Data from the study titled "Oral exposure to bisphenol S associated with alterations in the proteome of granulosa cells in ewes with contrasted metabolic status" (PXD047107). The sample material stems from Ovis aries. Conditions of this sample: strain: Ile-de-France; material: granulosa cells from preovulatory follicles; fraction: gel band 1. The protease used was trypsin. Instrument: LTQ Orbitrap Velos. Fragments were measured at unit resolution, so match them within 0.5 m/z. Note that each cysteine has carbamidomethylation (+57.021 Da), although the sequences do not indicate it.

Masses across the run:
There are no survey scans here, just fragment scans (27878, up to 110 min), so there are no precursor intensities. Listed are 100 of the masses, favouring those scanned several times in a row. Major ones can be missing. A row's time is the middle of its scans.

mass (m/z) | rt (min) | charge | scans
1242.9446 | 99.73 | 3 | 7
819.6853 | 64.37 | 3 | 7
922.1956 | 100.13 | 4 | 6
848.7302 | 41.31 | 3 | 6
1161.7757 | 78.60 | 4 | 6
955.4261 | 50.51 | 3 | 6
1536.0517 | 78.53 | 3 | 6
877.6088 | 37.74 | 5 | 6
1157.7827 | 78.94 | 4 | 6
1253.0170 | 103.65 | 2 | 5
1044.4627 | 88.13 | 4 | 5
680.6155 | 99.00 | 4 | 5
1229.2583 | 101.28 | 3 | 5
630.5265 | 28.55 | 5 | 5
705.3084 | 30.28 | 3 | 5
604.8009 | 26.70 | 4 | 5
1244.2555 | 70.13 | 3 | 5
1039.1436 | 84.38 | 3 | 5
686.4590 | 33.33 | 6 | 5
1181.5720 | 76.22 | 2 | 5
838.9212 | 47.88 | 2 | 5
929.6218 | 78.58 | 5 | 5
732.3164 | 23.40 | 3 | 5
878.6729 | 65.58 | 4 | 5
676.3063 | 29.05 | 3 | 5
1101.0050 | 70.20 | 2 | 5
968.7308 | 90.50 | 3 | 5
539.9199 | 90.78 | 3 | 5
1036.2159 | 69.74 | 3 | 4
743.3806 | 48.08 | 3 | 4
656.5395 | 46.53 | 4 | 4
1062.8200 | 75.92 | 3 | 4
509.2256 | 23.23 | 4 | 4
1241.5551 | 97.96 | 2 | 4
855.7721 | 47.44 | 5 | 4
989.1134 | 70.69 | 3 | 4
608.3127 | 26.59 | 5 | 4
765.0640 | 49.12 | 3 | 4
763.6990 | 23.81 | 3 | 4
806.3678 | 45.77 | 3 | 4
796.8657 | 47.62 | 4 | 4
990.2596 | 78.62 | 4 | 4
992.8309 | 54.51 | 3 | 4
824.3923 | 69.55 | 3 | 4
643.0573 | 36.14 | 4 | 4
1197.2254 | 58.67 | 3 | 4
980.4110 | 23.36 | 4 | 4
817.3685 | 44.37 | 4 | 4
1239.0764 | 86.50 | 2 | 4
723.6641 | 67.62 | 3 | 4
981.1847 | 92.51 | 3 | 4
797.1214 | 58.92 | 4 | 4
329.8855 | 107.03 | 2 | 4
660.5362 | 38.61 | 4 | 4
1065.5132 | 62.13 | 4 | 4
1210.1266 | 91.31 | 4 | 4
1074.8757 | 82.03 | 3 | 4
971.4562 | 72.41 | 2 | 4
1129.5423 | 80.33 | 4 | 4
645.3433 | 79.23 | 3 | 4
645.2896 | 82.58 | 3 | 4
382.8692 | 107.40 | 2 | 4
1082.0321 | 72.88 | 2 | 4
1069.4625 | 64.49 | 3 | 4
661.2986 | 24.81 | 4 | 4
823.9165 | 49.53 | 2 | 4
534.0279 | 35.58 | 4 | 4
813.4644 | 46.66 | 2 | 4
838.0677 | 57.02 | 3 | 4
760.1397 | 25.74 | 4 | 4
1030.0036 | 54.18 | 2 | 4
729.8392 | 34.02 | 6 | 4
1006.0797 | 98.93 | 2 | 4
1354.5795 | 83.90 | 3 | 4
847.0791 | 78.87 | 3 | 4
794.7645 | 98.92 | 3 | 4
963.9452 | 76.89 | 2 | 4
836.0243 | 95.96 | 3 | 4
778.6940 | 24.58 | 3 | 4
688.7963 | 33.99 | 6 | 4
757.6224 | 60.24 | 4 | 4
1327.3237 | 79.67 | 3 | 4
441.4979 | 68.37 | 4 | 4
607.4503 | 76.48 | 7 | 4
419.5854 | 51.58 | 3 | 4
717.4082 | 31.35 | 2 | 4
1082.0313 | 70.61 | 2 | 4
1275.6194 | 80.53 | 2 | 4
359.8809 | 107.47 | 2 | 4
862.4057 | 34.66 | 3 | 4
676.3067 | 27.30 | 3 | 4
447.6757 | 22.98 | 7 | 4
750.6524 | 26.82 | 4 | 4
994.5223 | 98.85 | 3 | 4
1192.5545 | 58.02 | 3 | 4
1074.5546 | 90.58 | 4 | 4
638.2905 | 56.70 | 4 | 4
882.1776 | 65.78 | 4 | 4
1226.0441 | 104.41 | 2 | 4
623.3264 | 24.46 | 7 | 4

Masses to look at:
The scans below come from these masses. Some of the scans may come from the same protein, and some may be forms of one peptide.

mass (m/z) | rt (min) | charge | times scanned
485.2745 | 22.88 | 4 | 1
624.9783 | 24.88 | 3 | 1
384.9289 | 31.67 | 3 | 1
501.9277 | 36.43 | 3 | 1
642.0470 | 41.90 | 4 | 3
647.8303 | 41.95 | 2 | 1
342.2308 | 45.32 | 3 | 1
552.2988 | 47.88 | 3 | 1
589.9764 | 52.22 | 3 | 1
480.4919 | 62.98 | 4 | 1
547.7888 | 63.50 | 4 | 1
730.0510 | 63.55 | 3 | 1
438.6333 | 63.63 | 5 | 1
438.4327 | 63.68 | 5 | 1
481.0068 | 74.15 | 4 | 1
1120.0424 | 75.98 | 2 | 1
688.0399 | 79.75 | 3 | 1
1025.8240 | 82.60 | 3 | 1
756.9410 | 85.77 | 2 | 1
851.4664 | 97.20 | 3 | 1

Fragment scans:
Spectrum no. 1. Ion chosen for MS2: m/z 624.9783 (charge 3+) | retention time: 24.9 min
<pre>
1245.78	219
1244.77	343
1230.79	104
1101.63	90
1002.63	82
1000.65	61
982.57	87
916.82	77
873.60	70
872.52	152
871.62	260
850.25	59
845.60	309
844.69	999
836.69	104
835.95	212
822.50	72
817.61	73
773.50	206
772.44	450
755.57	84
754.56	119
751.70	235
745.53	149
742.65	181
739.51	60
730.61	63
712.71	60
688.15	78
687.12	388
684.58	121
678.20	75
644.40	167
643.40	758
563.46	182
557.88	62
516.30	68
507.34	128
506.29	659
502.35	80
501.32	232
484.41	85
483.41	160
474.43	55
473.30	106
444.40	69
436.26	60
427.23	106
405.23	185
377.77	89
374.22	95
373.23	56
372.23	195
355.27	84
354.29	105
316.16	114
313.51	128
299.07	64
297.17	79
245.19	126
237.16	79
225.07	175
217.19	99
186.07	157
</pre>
Peptide: GKWEKPFEVEHTTER
ID confidence: 0.99
Annotated peaks: {"b2": 186.07, "b3-H2O": 354.29, "b3": 372.23, "b3 13C": 373.23, "y3": 405.23, "y7-H2O++": 427.23, "y7++": 436.26, "a4": 473.30, "b4": 501.32, "b4 13C": 502.35, "y4": 506.29, "y4 13C": 507.34, "y13+++": 563.46, "y5": 643.40, "y5 13C": 644.40, "b11++": 684.58, "y11++": 687.12, "y12-H2O++": 742.65, "y12++": 751.70, "y6": 772.44, "y6 13C": 773.50, "y13++": 844.69, "b14++": 850.25, "y7": 871.62, "y7 13C": 872.52, "y8-H2O": 982.57, "y8": 1000.65, "b8": 1002.63, "b9": 1101.63, "b10": 1230.79, "y10": 1244.77, "y10 13C": 1245.78}

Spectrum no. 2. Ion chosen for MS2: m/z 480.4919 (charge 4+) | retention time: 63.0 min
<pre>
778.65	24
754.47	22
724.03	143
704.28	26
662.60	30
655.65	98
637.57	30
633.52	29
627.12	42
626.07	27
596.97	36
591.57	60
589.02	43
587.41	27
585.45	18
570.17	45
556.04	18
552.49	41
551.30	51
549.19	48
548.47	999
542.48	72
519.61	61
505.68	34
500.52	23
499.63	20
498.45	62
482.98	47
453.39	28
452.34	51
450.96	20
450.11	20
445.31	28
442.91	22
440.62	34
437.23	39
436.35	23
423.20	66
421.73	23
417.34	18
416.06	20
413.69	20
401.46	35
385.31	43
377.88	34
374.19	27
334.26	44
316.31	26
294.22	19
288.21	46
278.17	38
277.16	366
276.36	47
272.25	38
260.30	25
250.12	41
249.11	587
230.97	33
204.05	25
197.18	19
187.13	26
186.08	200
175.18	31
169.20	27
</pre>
Peptide: FEPVHGLEAICDKFTR
ID confidence: 0.99
Annotated peaks: {"y1": 175.18, "a2": 249.11, "b2": 277.16, "b3": 374.19, "y3": 423.20, "y14+++": 548.47, "y4": 551.30, "y11++": 655.65, "y12++": 724.03}

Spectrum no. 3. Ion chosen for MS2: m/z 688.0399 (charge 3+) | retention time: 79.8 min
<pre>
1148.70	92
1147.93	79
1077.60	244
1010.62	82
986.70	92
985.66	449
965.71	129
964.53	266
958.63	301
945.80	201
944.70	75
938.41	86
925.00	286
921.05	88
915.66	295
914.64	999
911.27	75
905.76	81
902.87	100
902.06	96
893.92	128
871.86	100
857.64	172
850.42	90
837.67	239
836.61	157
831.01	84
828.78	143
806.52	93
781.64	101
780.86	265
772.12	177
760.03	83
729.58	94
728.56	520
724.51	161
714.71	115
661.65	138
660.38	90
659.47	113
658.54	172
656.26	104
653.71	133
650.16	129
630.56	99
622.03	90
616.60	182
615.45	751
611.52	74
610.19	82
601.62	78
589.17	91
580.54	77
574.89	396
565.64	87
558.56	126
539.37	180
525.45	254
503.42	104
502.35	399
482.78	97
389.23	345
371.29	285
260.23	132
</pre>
Peptide: ATFAEDSKNIAGEIILEIK
ID confidence: 0.99
Annotated peaks: {"y2": 260.23, "y3-H2O": 371.29, "y3": 389.23, "b9++": 482.78, "y4": 502.35, "y4 13C": 503.42, "b10++": 539.37, "b11++": 574.89, "y5": 615.45, "y5 13C": 616.60, "y13++": 714.71, "b14++": 724.51, "y6": 728.56, "y6 13C": 729.58, "y14++ or b15-H2O++": 772.12, "y15++": 836.61, "b16++": 837.67, "b8": 850.42, "y7": 857.64, "b17++": 902.06, "y8": 914.64, "y8 13C": 915.66, "y17++": 945.80, "b18++": 958.63, "b9": 964.53, "b9 13C": 965.71, "y9": 985.66, "y9 13C": 986.70, "b10": 1077.60, "b11": 1148.70}

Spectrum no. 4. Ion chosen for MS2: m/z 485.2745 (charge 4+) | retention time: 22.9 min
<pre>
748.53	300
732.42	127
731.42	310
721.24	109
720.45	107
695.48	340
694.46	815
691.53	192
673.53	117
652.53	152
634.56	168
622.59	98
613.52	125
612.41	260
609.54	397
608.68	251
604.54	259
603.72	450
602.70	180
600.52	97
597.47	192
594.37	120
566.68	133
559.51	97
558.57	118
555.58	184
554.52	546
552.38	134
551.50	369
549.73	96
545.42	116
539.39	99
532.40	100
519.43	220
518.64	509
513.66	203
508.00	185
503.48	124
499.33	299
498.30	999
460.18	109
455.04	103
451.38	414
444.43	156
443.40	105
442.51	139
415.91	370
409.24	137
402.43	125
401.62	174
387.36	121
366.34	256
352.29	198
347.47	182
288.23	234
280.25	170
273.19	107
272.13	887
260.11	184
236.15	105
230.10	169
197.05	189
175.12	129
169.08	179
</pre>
Peptide: VNHHSGVVALTKPVPEPR selected as M+1
ID confidence: 0.99
Annotated peaks: {"y1": 175.12, "y2": 272.13, "b5++": 288.23, "b7++": 366.34, "b8++": 415.91, "b9++": 451.38, "y4": 498.30, "y4 13C": 499.33, "b10++": 508.00, "y9++": 518.64, "y10++": 554.52, "b11++": 558.57, "y5": 597.47, "y11++": 603.72, "b12++": 622.59, "y6": 694.46, "y6 13C": 695.48, "b14++": 720.45, "b7": 731.42, "b7 13C": 732.42}

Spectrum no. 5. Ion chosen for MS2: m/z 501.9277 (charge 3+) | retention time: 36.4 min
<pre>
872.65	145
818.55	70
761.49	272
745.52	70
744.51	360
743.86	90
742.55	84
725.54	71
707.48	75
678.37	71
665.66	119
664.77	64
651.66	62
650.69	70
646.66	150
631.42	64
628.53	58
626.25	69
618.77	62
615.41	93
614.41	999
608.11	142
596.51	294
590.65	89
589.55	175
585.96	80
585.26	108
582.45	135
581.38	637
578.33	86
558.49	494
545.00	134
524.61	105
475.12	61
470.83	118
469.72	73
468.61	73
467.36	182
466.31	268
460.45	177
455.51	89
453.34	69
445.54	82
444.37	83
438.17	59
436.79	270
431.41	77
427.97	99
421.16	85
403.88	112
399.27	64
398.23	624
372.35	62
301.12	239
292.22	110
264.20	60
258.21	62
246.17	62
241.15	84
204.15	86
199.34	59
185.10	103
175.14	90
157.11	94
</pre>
Peptide: unknown

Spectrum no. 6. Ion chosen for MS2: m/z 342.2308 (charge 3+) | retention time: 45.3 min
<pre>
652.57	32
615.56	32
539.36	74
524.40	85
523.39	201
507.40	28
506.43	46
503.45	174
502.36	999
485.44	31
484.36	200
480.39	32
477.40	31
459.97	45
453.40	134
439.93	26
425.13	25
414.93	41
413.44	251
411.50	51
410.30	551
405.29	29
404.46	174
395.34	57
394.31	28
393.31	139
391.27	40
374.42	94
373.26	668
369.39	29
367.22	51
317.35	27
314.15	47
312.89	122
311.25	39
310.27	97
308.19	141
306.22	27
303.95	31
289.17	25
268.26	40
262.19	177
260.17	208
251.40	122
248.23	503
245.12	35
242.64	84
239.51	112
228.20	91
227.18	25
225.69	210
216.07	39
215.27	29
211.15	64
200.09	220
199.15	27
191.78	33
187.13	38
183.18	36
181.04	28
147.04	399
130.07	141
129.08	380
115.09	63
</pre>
Peptide: AKPLIELIK
ID confidence: 0.99
Annotated peaks: {"y1-H2O": 129.08, "y1": 147.04, "b2": 200.09, "y4-H2O++": 242.64, "y2": 260.17, "b5++": 262.19, "y5++": 308.19, "y3": 373.26, "y3 13C": 374.42, "b4": 410.30, "b4 13C": 411.50, "y7++": 413.44, "y8++": 477.40, "y4": 502.36, "y4 13C": 503.45, "b5": 523.39, "b5 13C": 524.40}

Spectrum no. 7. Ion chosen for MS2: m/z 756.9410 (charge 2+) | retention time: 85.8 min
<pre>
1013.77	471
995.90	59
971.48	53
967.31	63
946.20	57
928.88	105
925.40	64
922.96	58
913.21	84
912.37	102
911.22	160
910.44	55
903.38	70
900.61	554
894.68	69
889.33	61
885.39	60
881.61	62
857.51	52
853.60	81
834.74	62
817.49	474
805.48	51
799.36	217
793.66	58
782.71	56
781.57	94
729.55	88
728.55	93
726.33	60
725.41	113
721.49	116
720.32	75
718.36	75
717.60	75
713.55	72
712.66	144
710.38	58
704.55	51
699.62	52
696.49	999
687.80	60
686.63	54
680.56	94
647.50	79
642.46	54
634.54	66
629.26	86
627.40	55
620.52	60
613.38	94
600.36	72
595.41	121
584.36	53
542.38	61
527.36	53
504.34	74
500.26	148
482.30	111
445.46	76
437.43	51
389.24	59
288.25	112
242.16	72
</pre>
Peptide: ALDTVLFGPPLLTR
ID confidence: 0.75
Lower-ranked matches: none of these, probability 0.25
Annotated peaks: {"y3": 389.24, "b5-H2O": 482.30, "b5": 500.26, "b6-H2O": 595.41, "b6": 613.38, "y6": 696.49, "y13-H2O++": 712.66, "y13++": 721.49, "b8": 817.49, "y8": 900.61, "y9": 1013.77}

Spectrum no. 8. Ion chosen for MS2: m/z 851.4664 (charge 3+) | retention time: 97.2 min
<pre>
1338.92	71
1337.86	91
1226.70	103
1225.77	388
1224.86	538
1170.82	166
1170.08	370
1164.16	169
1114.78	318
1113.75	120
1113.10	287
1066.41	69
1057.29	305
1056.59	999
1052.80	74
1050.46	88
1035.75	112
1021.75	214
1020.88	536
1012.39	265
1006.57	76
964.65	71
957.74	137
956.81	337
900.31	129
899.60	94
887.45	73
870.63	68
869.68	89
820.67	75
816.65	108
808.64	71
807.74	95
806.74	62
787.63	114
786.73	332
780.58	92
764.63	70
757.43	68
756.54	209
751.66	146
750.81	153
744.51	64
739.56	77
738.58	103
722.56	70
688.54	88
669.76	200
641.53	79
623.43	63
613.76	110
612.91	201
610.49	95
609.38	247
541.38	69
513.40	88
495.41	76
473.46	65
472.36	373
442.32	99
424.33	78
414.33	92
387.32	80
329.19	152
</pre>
Peptide: TLNLAQNLLAYLPEELFHPLSR
ID confidence: 0.99
Annotated peaks: {"b3": 329.19, "a4": 414.33, "b4-H2O": 424.33, "b4": 442.32, "y4": 472.36, "y4 13C": 473.46, "b5": 513.40, "y5": 609.38, "y5 13C": 610.49, "y10++": 612.91, "b6-H2O": 623.43, "b6": 641.53, "y11++": 669.76, "b7-NH3 or y6-H2O": 738.58, "y12++": 750.81, "y6": 756.54, "y6 13C": 757.43, "y13++": 786.73, "y7": 869.68, "y16++": 956.81, "b9-NH3": 964.65, "y17++": 1020.88, "b10-NH3": 1035.75, "b10": 1052.80, "y19++": 1113.10, "y20++": 1170.08, "y10": 1224.86, "y10 13C": 1225.77, "y11": 1337.86, "y11 13C": 1338.92}

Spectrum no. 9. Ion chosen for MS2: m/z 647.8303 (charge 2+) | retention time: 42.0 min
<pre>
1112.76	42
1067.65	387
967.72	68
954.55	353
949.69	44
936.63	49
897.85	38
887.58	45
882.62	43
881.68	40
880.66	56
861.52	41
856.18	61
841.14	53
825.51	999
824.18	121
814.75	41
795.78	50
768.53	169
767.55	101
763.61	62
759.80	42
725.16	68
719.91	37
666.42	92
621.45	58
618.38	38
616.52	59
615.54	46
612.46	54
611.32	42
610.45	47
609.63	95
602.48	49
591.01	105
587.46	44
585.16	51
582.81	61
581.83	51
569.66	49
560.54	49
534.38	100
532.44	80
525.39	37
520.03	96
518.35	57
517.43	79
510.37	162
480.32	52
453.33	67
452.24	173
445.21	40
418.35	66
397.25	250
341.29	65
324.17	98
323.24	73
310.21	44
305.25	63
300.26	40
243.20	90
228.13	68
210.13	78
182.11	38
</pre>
Peptide: QVLEGEEISYK
ID confidence: 0.99
Annotated peaks: {"b2-H2O": 210.13, "y2": 310.21, "b3-H2O": 323.24, "b3-NH3": 324.17, "b3": 341.29, "y3": 397.25, "b4-H2O": 452.24, "y4": 510.37, "y9++": 534.38, "y5-H2O": 621.45, "b7-H2O": 767.55, "y6": 768.53, "y7": 825.51, "y8": 954.55, "y9": 1067.65}

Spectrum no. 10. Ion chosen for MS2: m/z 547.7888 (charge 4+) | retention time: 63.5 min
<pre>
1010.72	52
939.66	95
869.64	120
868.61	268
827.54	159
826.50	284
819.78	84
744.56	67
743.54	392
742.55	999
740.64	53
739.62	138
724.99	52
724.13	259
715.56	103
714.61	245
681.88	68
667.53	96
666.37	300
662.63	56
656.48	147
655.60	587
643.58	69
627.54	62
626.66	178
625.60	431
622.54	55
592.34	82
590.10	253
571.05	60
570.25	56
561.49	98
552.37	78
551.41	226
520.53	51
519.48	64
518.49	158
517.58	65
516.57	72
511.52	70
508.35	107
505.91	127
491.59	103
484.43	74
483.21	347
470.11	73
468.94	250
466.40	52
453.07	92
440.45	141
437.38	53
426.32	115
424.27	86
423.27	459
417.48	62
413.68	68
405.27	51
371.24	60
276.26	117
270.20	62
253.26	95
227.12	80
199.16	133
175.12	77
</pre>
Against scan 2, this peptide measures about 269.19 Da heavier. The peaks in common include scan 2's y1, y3, y4, y11++ and y12++. Shifted by that mass: scan 2's b3 to 643.58 (b5 here).
Peptide: LRFEPVHGLEAICDKFTR
ID confidence: 0.99
Annotated peaks: {"y1": 175.12, "b2-NH3": 253.26, "b2": 270.20, "y2": 276.26, "y3-H2O": 405.27, "y3": 423.27, "y3 13C": 424.27, "b7++": 440.45, "b8++": 468.94, "y12+++": 483.21, "y8++": 505.91, "b13+++": 508.35, "y4": 551.41, "y4 13C": 552.37, "y9-H2O++": 561.49, "b10++": 590.10, "b11++": 625.60, "b5": 643.58, "y11++": 655.60, "y5": 666.37, "y5 13C": 667.53, "b12++": 681.88, "y12++": 724.13, "b6": 742.55, "b6 13C": 743.54, "b14++": 819.78, "y6": 826.50, "y6 13C": 827.54, "y7": 939.66, "y8": 1010.72}

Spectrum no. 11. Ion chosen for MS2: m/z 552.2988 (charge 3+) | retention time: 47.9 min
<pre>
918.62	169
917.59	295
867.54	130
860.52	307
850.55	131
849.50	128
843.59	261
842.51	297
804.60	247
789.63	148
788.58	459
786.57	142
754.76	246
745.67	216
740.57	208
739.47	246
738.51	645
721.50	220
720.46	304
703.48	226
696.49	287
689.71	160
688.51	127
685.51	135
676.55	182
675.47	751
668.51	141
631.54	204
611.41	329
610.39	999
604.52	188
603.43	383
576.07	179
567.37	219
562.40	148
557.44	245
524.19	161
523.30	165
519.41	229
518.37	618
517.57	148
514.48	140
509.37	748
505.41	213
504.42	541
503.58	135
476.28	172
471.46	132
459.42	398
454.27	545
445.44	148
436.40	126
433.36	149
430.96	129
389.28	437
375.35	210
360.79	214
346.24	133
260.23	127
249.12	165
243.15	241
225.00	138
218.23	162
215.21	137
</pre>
Peptide: LYRLELEQTYQAK
ID confidence: 0.99
Annotated peaks: {"y2": 218.23, "y3": 346.24, "b3": 433.36, "b7++": 459.42, "y4": 509.37, "b8++": 523.30, "y5": 610.39, "y5 13C": 611.41, "b5": 675.47, "b5 13C": 676.55, "y6": 738.51, "y6 13C": 739.47, "b6": 788.58, "b6 13C": 789.63, "y7": 867.54, "b7": 917.59, "b7 13C": 918.62}

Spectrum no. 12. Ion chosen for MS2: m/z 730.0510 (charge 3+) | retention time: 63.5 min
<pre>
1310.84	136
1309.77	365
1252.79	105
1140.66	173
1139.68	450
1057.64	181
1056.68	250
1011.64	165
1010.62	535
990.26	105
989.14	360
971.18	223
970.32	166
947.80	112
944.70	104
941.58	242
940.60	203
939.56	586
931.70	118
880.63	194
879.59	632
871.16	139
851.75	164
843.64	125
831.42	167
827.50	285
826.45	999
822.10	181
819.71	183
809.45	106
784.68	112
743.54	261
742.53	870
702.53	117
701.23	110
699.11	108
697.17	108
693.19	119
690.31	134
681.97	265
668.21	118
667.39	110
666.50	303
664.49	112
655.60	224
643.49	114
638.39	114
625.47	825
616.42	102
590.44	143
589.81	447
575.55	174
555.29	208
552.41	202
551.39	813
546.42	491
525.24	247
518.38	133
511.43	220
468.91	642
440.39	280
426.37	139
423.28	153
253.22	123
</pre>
The same neutral mass as scan 10, in a different charge state and at about the same time. The peaks in common include scan 10's b14++, y3, y4, y5, y6, y7, y8 and y11++.
Peptide: LRFEPVHGLEAICDKFTR
ID confidence: 0.99
Annotated peaks: {"b2-NH3": 253.22, "y3": 423.28, "b7++": 440.39, "b8++": 468.91, "a4": 518.38, "b4": 546.42, "y4": 551.39, "y4 13C": 552.41, "b11-H2O++": 616.42, "b11++ or b5-H2O": 625.47, "b5": 643.49, "y11++": 655.60, "y5": 666.50, "y5 13C": 667.39, "b12++": 681.97, "b6": 742.53, "b6 13C": 743.54, "y6-NH3": 809.45, "b14++": 819.71, "y14++": 822.10, "y6": 826.45, "y6 13C": 827.50, "b7": 879.59, "b7 13C": 880.63, "y7": 939.56, "y7 13C": 940.60, "y8": 1010.62, "y8 13C": 1011.64, "y9": 1139.68, "y9 13C": 1140.66, "y10": 1252.79, "y11": 1309.77, "y11 13C": 1310.84}

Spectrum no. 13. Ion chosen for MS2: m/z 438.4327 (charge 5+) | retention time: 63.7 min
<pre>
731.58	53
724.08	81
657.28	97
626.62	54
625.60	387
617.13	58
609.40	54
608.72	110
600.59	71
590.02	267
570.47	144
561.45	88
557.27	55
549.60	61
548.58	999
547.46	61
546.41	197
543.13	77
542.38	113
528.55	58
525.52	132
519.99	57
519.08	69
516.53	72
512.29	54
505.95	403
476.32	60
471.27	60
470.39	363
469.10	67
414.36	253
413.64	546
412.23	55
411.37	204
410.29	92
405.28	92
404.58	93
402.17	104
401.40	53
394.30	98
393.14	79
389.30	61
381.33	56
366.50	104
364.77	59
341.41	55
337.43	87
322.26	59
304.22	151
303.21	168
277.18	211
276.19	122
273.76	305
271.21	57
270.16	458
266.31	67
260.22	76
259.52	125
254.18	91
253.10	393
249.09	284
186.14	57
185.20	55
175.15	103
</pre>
Same neutral mass as scan 10, in a different charge state and at about the same time. Recurring here: scan 10's b2, b10++, b11++, y1, y2, y8++ and y12++.
Peptide: LRFEPVHGLEAICDKFTR
ID confidence: 0.99
Annotated peaks: {"y1": 175.15, "b2-NH3": 253.10, "b2": 270.16, "b4++": 273.76, "y2": 276.19, "a3": 389.30, "y3-H2O": 405.28, "y6++": 413.64, "y7++": 470.39, "y8++": 505.95, "b9++": 525.52, "b4": 546.41, "b4 13C": 547.46, "y14+++": 548.58, "y9++": 570.47, "b10++": 590.02, "b11++": 625.60, "y12++": 724.08}

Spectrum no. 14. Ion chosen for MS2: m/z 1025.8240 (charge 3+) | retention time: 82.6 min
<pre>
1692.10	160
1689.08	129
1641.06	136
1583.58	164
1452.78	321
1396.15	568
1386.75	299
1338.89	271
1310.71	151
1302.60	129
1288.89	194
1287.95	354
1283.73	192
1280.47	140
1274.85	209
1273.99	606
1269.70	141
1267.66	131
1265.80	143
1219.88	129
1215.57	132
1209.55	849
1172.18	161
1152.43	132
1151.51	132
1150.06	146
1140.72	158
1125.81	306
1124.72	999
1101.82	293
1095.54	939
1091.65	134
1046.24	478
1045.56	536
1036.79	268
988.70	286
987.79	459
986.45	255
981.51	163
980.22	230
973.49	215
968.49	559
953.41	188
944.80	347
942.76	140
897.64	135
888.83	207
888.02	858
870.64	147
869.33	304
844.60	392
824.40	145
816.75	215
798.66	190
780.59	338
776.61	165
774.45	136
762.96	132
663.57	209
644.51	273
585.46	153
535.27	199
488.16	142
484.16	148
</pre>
Peptide: ATLDEEDLVDSLSEGDVYPNHLQVNFR
ID confidence: 0.99
Annotated peaks: {"y4": 535.27, "y10++": 644.51, "y5": 663.57, "b7": 774.45, "y6": 776.61, "y14++": 844.60, "y15++": 888.02, "y16++": 944.80, "b9-H2O or y25+++": 968.49, "b9": 986.45, "y17++": 987.79, "y18-H2O++": 1036.79, "y18++": 1045.56, "y9": 1124.72, "y9 13C": 1125.81, "y20++": 1151.51, "y21++": 1209.55, "y10-H2O": 1269.70, "y22++": 1273.99, "b12-H2O": 1283.73, "y10": 1287.95, "y10 13C": 1288.89, "y11": 1386.75}

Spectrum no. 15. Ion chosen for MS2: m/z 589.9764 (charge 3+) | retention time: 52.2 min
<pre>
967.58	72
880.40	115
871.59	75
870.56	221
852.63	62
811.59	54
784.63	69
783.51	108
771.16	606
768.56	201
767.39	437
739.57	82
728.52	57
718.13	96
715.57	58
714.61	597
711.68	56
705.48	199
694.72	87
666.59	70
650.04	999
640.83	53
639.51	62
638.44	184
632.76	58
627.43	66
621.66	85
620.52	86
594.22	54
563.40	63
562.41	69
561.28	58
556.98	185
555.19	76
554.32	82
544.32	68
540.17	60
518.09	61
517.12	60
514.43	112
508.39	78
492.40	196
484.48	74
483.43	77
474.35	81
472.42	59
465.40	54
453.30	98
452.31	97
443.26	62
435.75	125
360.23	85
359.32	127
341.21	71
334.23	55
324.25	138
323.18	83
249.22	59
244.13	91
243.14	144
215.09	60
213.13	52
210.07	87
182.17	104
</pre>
Against scan 9, this peptide measures about 473.26 Da heavier. The peaks in common include that scan's b3. Shifted by that mass, divided by the ion's charge: that scan's y2 to 783.51 (y6 here), y3 to 870.56 (y7 here), y9++ to 771.16 (y13++ here).
Peptide: QVLEGEEISYKFTPK
ID confidence: 0.99
Annotated peaks: {"b3-NH3": 324.25, "b3": 341.21, "y7++": 435.75, "b4-H2O": 452.31, "b4-NH3": 453.30, "y4-H2O": 474.35, "y4": 492.40, "y13+++": 514.43, "y9++": 556.98, "y5": 620.52, "b6-H2O": 638.44, "b6-H2O 13C": 639.51, "y11++": 650.04, "y12-H2O++": 705.48, "y12++": 714.61, "b7-H2O": 767.39, "b7-H2O 13C": 768.56, "y13++": 771.16, "y6": 783.51, "y6 13C": 784.63, "y7": 870.56, "y7 13C": 871.59, "b9-H2O": 967.58}

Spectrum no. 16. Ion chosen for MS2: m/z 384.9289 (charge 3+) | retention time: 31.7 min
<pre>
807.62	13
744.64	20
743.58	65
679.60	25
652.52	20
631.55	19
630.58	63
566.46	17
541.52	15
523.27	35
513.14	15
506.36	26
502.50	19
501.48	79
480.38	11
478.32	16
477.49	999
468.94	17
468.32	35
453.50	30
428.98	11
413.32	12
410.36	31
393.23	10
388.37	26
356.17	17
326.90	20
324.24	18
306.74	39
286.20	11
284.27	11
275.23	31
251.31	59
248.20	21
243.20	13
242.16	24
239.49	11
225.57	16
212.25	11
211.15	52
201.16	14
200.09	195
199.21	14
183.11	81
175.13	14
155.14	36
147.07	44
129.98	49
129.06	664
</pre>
Relative to scan 6, this peptide measures about 128.09 Da heavier. Recurring here: scan 6's b2, b4 and y1. Shifted by that mass, divided by the ion's charge: that scan's y2 to 388.37 (y3 here), y3 to 501.48 (y4 here), y4 to 630.58 (y5 here), y7++ to 477.49 (y8++ here).
Peptide: AKPLIELIKK
ID confidence: 0.99
Annotated peaks: {"y1-H2O": 129.06, "y1": 147.07, "b2-NH3": 183.11, "b2": 200.09, "y4++": 251.31, "y2": 275.23, "y5-H2O++": 306.74, "y3": 388.37, "b4": 410.36, "y8++": 477.49, "y4": 501.48, "y4 13C": 502.50, "b5-NH3": 506.36, "y5": 630.58, "y5 13C": 631.55, "b6": 652.52, "y6": 743.58, "y6 13C": 744.64}

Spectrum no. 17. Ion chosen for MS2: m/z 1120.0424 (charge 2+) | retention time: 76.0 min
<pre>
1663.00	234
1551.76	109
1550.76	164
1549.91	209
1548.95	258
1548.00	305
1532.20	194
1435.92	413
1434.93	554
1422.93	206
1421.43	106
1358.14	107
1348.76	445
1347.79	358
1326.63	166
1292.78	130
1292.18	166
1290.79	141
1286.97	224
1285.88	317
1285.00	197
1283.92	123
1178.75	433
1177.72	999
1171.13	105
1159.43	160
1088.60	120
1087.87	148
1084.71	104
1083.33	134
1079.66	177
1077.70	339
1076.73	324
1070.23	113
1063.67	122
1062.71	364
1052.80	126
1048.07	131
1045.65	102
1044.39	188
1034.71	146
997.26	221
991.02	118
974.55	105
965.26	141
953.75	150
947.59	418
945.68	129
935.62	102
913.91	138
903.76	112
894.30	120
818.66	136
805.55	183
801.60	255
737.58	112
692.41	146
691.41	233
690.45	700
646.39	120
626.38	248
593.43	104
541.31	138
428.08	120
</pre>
Peptide: VFSN(+0.98)GADLSGITEEQPLM(+15.99)VSK
ID confidence: 0.90
Annotated peaks: {"y5": 593.43, "y6": 690.45, "y6 13C": 691.41, "y7-NH3": 801.60, "b8": 805.55, "y7": 818.66, "y8": 947.59, "y18++": 953.75, "y19++": 997.26, "a11": 1034.71, "b11-NH3": 1045.65, "b11": 1062.71, "b11 13C": 1063.67, "y9": 1076.73, "y10": 1177.72, "y10 13C": 1178.75, "y11": 1290.79, "b13": 1292.78, "y12": 1347.79, "y13": 1434.93, "y13 13C": 1435.92, "y14": 1548.00, "y14 13C": 1548.95, "y15": 1663.00}

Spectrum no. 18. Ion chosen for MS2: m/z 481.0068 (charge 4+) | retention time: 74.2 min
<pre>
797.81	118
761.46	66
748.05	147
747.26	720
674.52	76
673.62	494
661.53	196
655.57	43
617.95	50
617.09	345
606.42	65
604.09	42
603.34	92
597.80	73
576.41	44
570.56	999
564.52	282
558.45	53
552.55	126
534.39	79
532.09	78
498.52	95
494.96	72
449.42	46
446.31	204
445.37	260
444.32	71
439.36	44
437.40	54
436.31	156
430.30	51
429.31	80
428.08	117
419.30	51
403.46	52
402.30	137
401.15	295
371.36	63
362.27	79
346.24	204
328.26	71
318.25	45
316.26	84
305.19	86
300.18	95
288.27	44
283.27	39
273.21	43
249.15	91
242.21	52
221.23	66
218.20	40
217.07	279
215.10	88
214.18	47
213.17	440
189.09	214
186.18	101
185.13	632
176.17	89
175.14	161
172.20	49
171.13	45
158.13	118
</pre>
Peptide: LVDTFLEDVKNLYHSK
ID confidence: 0.99
Annotated peaks: {"a2": 185.13, "b2": 213.17, "y2-NH3": 217.07, "a3": 300.18, "b3": 328.26, "y3": 371.36, "y7++": 445.37, "y8++": 494.96, "y12+++": 498.52, "y4": 534.39, "y9++": 552.55, "y14+++": 570.56, "b5": 576.41, "y10++": 617.09, "y11++": 673.62, "y12++": 747.26, "y6": 761.46, "y13++": 797.81}

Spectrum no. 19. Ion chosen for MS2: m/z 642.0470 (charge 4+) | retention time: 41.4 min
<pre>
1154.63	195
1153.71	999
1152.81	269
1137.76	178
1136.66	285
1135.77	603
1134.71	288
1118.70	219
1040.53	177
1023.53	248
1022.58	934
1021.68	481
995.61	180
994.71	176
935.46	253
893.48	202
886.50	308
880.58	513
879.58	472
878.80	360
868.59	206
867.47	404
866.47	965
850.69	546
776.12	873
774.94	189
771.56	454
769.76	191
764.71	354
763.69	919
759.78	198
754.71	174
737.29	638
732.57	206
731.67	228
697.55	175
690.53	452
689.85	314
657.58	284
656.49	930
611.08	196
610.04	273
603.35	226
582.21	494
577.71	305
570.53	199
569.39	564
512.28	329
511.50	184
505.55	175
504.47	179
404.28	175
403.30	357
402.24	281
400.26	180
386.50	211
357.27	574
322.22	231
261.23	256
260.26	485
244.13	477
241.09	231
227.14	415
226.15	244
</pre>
Peptide: EYTGFPDPYDELNSGKGEGVAYR selected as M+1
ID confidence: 0.35
Lower-ranked matches: none of these, probability 0.65
Annotated peaks: {"y10++": 512.28, "y11++": 569.39, "y18+++": 656.49, "y13++": 690.53, "b13++": 771.56, "y8": 879.58, "y17++": 935.46}

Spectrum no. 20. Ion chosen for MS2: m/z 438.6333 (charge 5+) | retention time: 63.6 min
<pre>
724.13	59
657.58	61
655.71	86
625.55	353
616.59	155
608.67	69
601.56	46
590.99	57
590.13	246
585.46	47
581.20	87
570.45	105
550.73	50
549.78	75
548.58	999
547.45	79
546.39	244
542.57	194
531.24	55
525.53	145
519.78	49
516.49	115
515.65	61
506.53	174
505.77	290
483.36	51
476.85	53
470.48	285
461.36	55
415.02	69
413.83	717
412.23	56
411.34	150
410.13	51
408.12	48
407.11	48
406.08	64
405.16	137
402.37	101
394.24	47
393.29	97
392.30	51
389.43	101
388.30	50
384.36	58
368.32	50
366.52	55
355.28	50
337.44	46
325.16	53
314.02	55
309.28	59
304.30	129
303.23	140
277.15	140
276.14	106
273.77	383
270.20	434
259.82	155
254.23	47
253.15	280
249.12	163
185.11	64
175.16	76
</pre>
Peptide: LRFEPVHGLEAICDKFTR selected as M+1
ID confidence: 0.99
Annotated peaks: {"y1": 175.16, "b2-NH3": 253.15, "b2": 270.20, "b4++": 273.77, "y2": 276.14, "y6++": 413.83, "y7++": 470.48, "y8++": 505.77, "b9++": 525.53, "b4": 546.39, "b4 13C": 547.45, "y14+++": 548.58, "y9++": 570.45, "b10++": 590.13, "b11-H2O++": 616.59, "b11++": 625.55, "y11++": 655.71}

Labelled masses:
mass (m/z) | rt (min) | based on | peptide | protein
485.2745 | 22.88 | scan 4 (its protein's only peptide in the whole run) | VNHHSGVVALTKPVPEPR selected as M+1 | FBLN1 (rests on one peptide)
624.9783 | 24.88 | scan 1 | GKWEKPFEVEHTTER | Alpha-1-antiproteinase (P12725)
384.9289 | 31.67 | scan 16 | AKPLIELIKK | ECE1
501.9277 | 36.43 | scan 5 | not assigned | -
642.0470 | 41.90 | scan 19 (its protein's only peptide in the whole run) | EYTGFPDPYDELNSGKGEGVAYR selected as M+1 (only a guess) | Myoferlin (A0A835ZJN5), if the peptide is right (rests on one peptide)
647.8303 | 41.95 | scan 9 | QVLEGEEISYK | Lamin-B2 (A0A836A635)
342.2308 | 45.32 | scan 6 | AKPLIELIK | ECE1
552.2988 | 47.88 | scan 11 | LYRLELEQTYQAK | Lamin-B2 (A0A836A635)
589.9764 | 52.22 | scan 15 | QVLEGEEISYKFTPK | Lamin-B2 (A0A836A635)
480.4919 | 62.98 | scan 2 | FEPVHGLEAICDKFTR | Delta(24)-sterol reductase (A0A6P3DYB3)
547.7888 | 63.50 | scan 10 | LRFEPVHGLEAICDKFTR | Delta(24)-sterol reductase (A0A6P3DYB3)
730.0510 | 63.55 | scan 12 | LRFEPVHGLEAICDKFTR | Delta(24)-sterol reductase (A0A6P3DYB3)
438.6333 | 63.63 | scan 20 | LRFEPVHGLEAICDKFTR selected as M+1 | Delta(24)-sterol reductase (A0A6P3DYB3)
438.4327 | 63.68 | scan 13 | LRFEPVHGLEAICDKFTR | Delta(24)-sterol reductase (A0A6P3DYB3)
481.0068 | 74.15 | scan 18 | LVDTFLEDVKNLYHSK | a variant or close relative of Alpha-1-antiproteinase (P12725)
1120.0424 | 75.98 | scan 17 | VFSN(+0.98)GADLSGITEEQPLM(+15.99)VSK | Alpha-1-antiproteinase (P12725)
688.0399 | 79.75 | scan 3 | ATFAEDSKNIAGEIILEIK | ECE1
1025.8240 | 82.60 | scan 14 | ATLDEEDLVDSLSEGDVYPNHLQVNFR | ECE1
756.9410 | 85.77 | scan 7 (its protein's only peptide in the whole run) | ALDTVLFGPPLLTR (uncertain) | Ribonucleoside-diphosphate reductase (A0A836CUT9), if the peptide is right (rests on one peptide)
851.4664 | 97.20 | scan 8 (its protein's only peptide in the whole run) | TLNLAQNLLAYLPEELFHPLSR | Carboxypeptidase N subunit 2 (A0A836AQC4) (rests on one peptide)

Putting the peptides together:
- Scans 1, 17 and 18: 3 peptides of Alpha-1-antiproteinase (P12725) or of its close relatives.
- Scans 2, 10, 12, 13 and 20: 2 peptides of Delta(24)-sterol reductase (JEQ12_000378, A0A6P3DYB3). These scans cover residues 240-257 of its 516 residues.
- Scans 3, 6, 14 and 16: 4 peptides of Endothelin converting enzyme 1 (ECE1, A0AC11DZT3). These scans cover residues 124-150, 296-305 and 554-572 of its 870 residues.
- Scans 9, 11 and 15: 3 peptides of Lamin-B2 (JEQ12_016513, A0A836A635). These scans cover residues 253-265 and 488-502 of its 603 residues.